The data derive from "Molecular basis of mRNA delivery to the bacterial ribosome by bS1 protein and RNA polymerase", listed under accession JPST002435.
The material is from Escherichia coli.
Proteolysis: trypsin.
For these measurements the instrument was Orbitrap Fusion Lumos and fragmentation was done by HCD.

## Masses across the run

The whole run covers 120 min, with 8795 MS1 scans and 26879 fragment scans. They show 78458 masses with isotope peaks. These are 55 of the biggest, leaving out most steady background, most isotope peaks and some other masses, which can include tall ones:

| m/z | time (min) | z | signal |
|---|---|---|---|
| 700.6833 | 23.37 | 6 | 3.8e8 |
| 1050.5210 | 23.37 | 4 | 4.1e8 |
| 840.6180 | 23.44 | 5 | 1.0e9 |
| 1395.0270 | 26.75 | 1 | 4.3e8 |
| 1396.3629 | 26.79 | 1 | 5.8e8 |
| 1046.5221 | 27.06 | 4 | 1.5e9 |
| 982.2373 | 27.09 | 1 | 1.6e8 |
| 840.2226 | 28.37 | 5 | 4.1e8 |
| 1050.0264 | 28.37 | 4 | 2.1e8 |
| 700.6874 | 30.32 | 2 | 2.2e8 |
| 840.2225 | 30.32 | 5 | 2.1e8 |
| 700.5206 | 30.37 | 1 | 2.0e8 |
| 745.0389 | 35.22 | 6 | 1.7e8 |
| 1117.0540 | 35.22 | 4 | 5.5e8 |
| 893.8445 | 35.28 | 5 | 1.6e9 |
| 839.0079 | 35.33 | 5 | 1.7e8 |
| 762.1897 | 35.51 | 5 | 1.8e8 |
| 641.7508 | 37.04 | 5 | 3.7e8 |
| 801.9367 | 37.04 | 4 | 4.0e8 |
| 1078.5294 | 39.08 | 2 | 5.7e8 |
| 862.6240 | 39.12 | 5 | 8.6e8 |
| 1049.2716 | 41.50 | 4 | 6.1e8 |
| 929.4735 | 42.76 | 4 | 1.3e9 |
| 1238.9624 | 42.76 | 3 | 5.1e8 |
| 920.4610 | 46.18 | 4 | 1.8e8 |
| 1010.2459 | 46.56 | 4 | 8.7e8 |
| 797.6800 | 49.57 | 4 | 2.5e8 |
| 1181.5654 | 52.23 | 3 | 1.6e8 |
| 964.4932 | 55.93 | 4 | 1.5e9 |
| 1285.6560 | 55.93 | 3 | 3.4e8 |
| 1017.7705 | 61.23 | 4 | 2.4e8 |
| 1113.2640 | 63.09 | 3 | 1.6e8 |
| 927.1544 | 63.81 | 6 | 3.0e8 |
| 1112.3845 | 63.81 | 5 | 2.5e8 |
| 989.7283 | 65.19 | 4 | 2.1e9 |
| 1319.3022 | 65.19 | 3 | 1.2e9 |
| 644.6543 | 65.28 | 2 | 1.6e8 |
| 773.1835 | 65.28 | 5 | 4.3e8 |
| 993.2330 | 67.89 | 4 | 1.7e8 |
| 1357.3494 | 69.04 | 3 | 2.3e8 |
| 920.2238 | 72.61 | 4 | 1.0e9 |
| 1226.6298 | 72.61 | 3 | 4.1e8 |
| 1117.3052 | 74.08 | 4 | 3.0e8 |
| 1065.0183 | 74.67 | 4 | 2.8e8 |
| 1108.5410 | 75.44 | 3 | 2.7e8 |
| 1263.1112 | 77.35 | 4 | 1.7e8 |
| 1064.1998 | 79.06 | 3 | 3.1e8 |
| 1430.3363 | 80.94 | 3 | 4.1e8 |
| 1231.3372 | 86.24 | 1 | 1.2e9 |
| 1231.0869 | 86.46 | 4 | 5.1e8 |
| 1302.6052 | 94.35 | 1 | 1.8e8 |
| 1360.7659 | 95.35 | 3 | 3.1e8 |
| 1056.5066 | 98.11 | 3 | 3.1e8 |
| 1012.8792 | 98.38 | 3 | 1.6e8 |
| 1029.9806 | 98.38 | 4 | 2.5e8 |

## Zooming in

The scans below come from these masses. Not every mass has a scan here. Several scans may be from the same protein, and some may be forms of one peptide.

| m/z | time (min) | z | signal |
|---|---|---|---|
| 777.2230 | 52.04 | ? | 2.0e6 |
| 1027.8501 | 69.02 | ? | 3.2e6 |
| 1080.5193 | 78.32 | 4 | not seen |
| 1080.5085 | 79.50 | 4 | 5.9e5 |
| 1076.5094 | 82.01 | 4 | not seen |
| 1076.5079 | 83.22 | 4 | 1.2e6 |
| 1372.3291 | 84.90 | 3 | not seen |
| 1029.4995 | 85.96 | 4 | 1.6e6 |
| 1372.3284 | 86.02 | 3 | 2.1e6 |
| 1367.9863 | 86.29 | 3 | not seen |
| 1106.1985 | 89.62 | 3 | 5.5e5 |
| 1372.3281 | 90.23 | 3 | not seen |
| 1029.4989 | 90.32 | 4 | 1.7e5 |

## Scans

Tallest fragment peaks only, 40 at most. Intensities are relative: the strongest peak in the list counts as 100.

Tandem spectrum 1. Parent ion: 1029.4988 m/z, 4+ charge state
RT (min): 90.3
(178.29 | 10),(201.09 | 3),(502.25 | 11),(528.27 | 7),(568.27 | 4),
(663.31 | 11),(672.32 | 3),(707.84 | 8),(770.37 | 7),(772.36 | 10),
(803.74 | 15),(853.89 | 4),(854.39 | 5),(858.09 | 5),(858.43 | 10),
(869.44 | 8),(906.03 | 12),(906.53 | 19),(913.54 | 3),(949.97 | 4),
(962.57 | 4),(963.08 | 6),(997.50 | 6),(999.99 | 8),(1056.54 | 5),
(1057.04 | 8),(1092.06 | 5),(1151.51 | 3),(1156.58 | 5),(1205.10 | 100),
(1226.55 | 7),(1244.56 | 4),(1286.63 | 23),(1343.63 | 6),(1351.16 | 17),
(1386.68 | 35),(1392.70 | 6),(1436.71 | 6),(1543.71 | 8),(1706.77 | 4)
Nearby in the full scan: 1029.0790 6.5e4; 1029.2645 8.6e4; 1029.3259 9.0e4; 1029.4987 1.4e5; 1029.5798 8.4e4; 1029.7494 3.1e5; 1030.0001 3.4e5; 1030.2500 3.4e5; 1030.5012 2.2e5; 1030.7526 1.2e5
Match: IEDGINQVQC(cam)SVAEYPEAITYLLEQYDRVEAE(me)EAR [0.05] or IEDGINQVQC(cam)SVAEYPEAITYLLEQYDRVE(me)AEEAR [0.05] or IEDGINQVQC(cam)SVAEYPEAITYLLEQYDRVEAEE(me)AR [0.05] or IEDGINQVQC(cam)SVAEYPEAITYLLE(me)QYDRVEAEEAR [0.05]
From: RNA polymerase sigma factor RpoD (rpoD, P00579), if the peptide is right
Marked peaks (top candidate): y16++ = 999.99, y17++ = 1056.54, y18++ = 1092.06, y19++ = 1156.58, y20++ = 1205.10, y20+++ = 803.74, y21++ = 1286.63, y21+++ = 858.09, y22++ = 1351.16, y23++ = 1386.68, b5 = 528.27, b7 = 770.37, b8 = 869.44, b9 = 997.50, b11 = 1244.56, b12 = 1343.63, b14 = 1543.71, b15 = 1706.77, b11-H2O = 1226.55, internal-AE = 201.09, y21+++ isotope = 858.43, y17++ isotope = 1057.04

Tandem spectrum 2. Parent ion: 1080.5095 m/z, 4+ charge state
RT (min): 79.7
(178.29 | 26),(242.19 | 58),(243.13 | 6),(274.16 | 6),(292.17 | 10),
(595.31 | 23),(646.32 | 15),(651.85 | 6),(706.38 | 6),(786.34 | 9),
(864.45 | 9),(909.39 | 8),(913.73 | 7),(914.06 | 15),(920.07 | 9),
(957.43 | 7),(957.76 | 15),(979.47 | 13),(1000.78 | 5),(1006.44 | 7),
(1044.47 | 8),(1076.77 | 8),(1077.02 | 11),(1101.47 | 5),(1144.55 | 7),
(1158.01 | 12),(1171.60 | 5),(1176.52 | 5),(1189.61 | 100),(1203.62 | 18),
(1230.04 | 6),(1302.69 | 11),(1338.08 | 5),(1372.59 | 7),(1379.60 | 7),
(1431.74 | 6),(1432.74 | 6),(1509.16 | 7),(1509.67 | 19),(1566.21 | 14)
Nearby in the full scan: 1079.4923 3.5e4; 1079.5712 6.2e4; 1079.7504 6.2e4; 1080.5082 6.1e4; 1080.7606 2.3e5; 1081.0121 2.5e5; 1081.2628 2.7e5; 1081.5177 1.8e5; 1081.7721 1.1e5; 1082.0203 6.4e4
Match: unknown

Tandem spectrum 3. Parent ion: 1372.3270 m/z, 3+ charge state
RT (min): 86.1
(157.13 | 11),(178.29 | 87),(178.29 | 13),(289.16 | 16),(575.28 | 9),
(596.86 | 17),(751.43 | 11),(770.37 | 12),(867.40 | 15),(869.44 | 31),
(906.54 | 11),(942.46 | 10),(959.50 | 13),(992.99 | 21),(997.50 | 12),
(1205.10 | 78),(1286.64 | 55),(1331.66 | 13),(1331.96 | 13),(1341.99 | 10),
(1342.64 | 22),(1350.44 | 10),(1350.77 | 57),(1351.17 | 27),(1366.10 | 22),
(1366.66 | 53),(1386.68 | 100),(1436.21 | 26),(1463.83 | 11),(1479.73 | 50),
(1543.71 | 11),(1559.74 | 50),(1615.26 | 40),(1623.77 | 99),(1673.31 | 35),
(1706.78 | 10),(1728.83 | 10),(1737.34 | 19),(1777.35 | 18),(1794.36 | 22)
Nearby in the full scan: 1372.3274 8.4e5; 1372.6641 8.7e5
Match: IEDGINQVQC(cam)SVAEYPE(me)AITYLLEQYDRVEAEEAR [0.35]
From: RNA polymerase sigma factor RpoD (rpoD, P00579), if the peptide is right
Marked peaks: y5 = 575.28, y8 = 959.50, y15++ = 942.46, y16++ = 992.99, y20++ = 1205.10, y21++ = 1286.64, y22++ = 1351.17, y23++ = 1386.68, y24++ = 1436.21, y25++ = 1479.73, y26++ = 1559.74, y27++ = 1623.77, y28++ = 1673.31, y29++ = 1737.34, y30++ = 1794.36, b7 = 770.37, b8 = 869.44, b9 = 997.50, b14 = 1543.71, b15 = 1706.78, y22-NH3++ = 1342.64, y27-NH3++ = 1615.26, y29-NH3++ = 1728.83, p-NH3+++ = 1366.66

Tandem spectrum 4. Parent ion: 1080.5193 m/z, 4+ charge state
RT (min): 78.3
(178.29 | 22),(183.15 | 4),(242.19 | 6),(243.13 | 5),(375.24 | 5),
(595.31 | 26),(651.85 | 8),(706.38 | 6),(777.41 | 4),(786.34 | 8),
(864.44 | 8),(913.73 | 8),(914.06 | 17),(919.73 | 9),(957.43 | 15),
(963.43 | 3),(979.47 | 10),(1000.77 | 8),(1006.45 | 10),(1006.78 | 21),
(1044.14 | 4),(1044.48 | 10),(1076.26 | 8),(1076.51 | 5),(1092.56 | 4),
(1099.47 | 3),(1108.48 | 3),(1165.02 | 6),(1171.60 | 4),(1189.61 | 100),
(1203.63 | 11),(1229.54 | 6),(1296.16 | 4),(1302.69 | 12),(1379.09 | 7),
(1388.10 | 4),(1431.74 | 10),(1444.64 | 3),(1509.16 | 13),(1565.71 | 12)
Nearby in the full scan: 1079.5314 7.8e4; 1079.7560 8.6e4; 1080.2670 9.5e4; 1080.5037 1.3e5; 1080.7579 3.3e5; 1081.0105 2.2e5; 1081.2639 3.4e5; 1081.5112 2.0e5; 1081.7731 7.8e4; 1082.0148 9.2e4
Match: no reliable match

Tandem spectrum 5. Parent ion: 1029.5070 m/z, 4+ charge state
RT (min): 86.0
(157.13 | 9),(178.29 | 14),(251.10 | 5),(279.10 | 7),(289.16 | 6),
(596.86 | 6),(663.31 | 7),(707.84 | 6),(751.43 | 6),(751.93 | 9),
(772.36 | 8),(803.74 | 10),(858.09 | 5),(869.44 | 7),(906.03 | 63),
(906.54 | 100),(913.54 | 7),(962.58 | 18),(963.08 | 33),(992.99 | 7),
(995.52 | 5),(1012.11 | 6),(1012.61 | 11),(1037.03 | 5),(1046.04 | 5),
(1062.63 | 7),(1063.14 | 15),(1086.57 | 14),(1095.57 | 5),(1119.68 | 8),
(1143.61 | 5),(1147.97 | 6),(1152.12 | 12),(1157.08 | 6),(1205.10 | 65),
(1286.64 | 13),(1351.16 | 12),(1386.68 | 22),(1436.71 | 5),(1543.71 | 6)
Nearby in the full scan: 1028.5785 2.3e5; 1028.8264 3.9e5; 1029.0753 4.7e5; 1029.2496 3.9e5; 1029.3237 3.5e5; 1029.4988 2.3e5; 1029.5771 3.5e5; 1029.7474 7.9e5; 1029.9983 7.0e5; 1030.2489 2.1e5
Match: IEDGINQVQC(cam)SVAEYPE(me)AITYLLEQYDRVEAEEAR [0.30]
From: RNA polymerase sigma factor RpoD (rpoD, P00579), if the peptide is right
Marked peaks: y16++ = 992.99, y20++ = 1205.10, y20+++ = 803.74, y21++ = 1286.64, y21+++ = 858.09, y22++ = 1351.16, y23++ = 1386.68, b8 = 869.44, b14 = 1543.71

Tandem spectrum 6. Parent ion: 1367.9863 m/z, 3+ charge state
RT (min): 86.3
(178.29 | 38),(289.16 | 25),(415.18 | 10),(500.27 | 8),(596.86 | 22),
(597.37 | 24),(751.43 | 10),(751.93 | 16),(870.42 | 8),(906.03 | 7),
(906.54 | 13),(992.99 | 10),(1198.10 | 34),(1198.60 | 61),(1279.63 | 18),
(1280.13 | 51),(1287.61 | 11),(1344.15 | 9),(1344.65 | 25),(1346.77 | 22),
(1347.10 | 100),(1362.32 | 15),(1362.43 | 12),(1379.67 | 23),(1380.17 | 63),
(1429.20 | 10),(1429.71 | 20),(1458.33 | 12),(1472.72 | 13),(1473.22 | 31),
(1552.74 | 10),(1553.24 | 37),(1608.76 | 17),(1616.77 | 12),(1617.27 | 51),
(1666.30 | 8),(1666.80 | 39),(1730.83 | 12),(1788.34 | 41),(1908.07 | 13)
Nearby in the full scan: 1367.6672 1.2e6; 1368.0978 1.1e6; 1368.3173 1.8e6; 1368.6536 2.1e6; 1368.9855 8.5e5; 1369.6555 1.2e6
Match: IEDGINQ(deam)VQC(cam)SVAEYPEAITYLLEQYDRVEAEEAR [0.40] or IEDGIN(deam)QVQC(cam)SVAEYPEAITYLLEQYDRVEAEEAR [0.35] or IEDGINQVQ(deam)C(cam)SVAEYPEAITYLLEQYDRVEAEEAR [0.05]
From: RNA polymerase sigma factor RpoD (rpoD, P00579), if the peptide is right
Marked peaks (top candidate): y16++ = 992.99, y20++ = 1198.10, y21++ = 1279.63, y22++ = 1344.15, y23++ = 1379.67, y24++ = 1429.20, y25++ = 1472.72, y26++ = 1552.74, y27++ = 1616.77, y28++ = 1666.30, y29++ = 1730.83, b4 = 415.18, b8 = 870.42, p-NH3+++ = 1362.32, y20++ isotope = 1198.60, y21++ isotope = 1280.13, y22++ isotope = 1344.65, y23++ isotope = 1380.17, y24++ isotope = 1429.71, y25++ isotope = 1473.22

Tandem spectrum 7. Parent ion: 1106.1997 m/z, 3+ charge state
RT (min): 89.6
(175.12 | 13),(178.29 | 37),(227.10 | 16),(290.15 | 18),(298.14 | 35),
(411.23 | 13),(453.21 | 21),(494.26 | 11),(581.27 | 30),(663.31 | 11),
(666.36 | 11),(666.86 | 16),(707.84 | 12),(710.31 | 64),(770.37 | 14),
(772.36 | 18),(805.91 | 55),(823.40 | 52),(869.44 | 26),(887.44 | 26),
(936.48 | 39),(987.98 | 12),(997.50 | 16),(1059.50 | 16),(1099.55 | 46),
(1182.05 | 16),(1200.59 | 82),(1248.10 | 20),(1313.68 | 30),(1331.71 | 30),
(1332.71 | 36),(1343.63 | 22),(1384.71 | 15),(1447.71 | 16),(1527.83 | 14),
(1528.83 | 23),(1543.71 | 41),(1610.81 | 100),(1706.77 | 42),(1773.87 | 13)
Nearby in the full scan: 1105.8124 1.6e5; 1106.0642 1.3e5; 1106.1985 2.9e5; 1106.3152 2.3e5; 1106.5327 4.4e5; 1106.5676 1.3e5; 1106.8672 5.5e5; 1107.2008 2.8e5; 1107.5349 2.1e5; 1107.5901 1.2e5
Match: IEDGINQVQC(cam)SVAEYPEAITYLLEQYDR [0.99]
From: RNA polymerase sigma factor RpoD (rpoD, P00579)
Marked peaks: y1 = 175.12, y2 = 290.15, y3 = 453.21, y4 = 581.27, y5 = 710.31, y6 = 823.40, y7 = 936.48, y8 = 1099.55, y9 = 1200.59, y10 = 1313.68, y11 = 1384.71, y13 = 1610.81, y13++ = 805.91, y14 = 1773.87, y14++ = 887.44, b7 = 770.37, b8 = 869.44, b9 = 997.50, b12 = 1343.63, b14 = 1543.71, b15 = 1706.77, internal-PE = 227.10, internal-PEA = 298.14, internal-PEAI = 411.23

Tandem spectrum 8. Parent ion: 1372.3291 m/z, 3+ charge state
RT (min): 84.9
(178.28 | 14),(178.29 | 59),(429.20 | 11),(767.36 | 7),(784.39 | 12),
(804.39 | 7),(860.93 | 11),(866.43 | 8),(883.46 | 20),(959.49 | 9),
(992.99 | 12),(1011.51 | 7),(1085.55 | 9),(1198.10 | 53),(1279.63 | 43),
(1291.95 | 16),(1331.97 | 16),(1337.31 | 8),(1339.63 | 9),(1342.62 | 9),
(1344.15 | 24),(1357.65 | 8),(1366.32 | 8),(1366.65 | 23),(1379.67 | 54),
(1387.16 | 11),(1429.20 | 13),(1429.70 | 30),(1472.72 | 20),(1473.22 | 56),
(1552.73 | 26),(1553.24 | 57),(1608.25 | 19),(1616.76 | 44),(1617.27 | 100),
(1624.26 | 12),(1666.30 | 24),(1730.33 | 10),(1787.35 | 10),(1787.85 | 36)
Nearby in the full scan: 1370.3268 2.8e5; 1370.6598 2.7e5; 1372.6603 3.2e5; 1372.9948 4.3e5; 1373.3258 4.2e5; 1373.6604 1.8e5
Match: not identified

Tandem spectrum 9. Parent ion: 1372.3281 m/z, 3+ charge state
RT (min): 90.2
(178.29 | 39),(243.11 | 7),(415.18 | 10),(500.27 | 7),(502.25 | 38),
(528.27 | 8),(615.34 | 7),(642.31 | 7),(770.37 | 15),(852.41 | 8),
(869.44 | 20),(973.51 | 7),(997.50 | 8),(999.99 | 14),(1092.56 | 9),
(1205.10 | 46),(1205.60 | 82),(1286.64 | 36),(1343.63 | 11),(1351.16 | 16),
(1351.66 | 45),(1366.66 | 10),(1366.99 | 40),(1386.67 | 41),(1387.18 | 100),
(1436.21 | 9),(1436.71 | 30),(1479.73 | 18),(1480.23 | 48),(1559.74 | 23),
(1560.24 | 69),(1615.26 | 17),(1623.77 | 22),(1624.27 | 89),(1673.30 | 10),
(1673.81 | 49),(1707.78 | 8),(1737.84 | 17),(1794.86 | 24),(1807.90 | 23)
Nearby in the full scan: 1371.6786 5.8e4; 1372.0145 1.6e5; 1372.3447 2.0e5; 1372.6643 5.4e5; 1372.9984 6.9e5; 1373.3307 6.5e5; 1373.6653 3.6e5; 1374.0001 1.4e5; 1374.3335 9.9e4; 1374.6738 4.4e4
Match: IEDGINQVQC(cam)SVAEYPEAITYLLEQYDRVEAEE(me)AR [0.10] or IEDGINQVQC(cam)SVAEYPEAITYLLEQYDRVE(me)AEEAR [0.10] or IEDGINQVQC(cam)SVAEYPEAITYLLEQYDRVEAE(me)EAR [0.10] or IEDGINQVQC(cam)SVAEYPEAITYLLEQYDR(me)VEAEEAR [0.05]
From: RNA polymerase sigma factor RpoD (rpoD, P00579), if the peptide is right
Marked peaks (top candidate): y8 = 973.51, y16++ = 999.99, y20++ = 1205.10, y21++ = 1286.64, y22++ = 1351.16, y23++ = 1386.67, y24++ = 1436.21, y25++ = 1479.73, y26++ = 1559.74, y27++ = 1623.77, y28++ = 1673.30, b4 = 415.18, b5 = 528.27, b6 = 642.31, b7 = 770.37, b8 = 869.44, b9 = 997.50, b12 = 1343.63, y27-NH3++ = 1615.26, b8-NH3 = 852.41, a5 = 500.27, p-NH3+++ = 1366.66, y20++ isotope = 1205.60, y22++ isotope = 1351.66, p-NH3+++ isotope = 1366.99, y23++ isotope = 1387.18, y24++ isotope = 1436.71, y25++ isotope = 1480.23, y26++ isotope = 1560.24

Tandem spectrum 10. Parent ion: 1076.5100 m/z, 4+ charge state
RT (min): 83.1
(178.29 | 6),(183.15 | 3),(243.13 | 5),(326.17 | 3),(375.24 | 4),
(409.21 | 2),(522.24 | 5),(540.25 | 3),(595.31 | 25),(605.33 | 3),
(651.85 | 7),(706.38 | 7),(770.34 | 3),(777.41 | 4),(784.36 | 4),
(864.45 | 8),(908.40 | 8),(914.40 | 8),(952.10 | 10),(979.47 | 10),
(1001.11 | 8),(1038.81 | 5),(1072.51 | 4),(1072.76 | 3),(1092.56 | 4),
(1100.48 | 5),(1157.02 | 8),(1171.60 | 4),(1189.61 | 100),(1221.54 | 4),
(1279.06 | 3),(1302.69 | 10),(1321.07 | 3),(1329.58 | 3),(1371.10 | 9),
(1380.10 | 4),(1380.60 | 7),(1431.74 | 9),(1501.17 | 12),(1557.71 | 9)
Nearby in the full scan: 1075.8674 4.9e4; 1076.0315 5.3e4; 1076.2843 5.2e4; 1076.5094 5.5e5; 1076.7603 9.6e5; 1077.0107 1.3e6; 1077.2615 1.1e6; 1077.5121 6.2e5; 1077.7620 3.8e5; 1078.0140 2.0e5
Match: unknown

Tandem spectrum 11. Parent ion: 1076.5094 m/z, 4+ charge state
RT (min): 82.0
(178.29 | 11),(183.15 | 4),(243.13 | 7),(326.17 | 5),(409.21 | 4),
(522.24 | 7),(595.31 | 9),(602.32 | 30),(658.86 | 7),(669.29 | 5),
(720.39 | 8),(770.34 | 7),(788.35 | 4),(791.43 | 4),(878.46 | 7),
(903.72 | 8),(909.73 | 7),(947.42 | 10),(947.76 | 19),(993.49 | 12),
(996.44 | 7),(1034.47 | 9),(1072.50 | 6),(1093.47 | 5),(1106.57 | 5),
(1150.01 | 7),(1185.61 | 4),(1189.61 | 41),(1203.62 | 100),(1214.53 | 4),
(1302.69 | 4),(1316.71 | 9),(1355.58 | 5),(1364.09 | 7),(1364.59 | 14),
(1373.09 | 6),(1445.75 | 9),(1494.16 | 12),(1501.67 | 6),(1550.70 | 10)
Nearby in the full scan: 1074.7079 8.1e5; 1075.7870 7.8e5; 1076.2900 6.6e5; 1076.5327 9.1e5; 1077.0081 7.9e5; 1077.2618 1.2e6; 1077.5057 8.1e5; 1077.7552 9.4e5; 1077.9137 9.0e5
Match: EPISMETPIGDDEDSHLGDFIEDTTLELPLDSATTE(me)SLR [0.35]
From: RNA polymerase sigma factor RpoD (rpoD, P00579), if the peptide is right
Marked peaks: y6 = 720.39, y7 = 791.43, y8 = 878.46, y9 = 993.49, y10 = 1106.57, y11 = 1203.62, y11++ = 602.32, y12 = 1316.71, y12++ = 658.86, y13 = 1445.75, b7 = 788.35, b20++ = 1093.47, b21++ = 1150.01, b22++ = 1214.53, b25++ = 1373.09, b27++ = 1494.16, b28++ = 1550.70, y11-H2O = 1185.61, b4-H2O = 409.21, b6-H2O = 669.29, b7-H2O = 770.34, b25-H2O++ = 1364.09, internal-IE = 243.13, internal-PLD = 326.17, b25-H2O++ isotope = 1364.59

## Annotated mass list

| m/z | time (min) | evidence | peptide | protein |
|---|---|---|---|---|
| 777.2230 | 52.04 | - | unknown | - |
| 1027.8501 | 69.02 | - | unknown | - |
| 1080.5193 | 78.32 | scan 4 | unknown | - |
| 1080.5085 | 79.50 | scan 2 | unknown | - |
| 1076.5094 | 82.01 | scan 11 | EPISMETPIGDDEDSHLGDFIEDTTLELPLDSATTE(me)SLR (only a guess) | rpoD, if the peptide is right |
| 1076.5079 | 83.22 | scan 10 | unknown | - |
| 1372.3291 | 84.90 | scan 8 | unknown | - |
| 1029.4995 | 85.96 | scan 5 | IEDGINQVQC(cam)SVAEYPE(me)AITYLLEQYDRVEAEEAR (only a guess) | rpoD, if the peptide is right |
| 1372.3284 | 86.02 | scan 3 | IEDGINQVQC(cam)SVAEYPE(me)AITYLLEQYDRVEAEEAR (only a guess) | rpoD, if the peptide is right |
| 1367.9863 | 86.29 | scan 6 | IEDGINQ(deam)VQC(cam)SVAEYPEAITYLLEQYDRVEAEEAR (only a guess) | rpoD, if the peptide is right |
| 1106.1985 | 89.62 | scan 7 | IEDGINQVQC(cam)SVAEYPEAITYLLEQYDR | rpoD |
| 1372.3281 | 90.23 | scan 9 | IEDGINQVQC(cam)SVAEYPEAITYLLEQYDRVEAEE(me)AR (only a guess) | rpoD, if the peptide is right |
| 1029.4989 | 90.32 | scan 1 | IEDGINQVQC(cam)SVAEYPEAITYLLEQYDRVEAE(me)EAR (only a guess) | rpoD, if the peptide is right |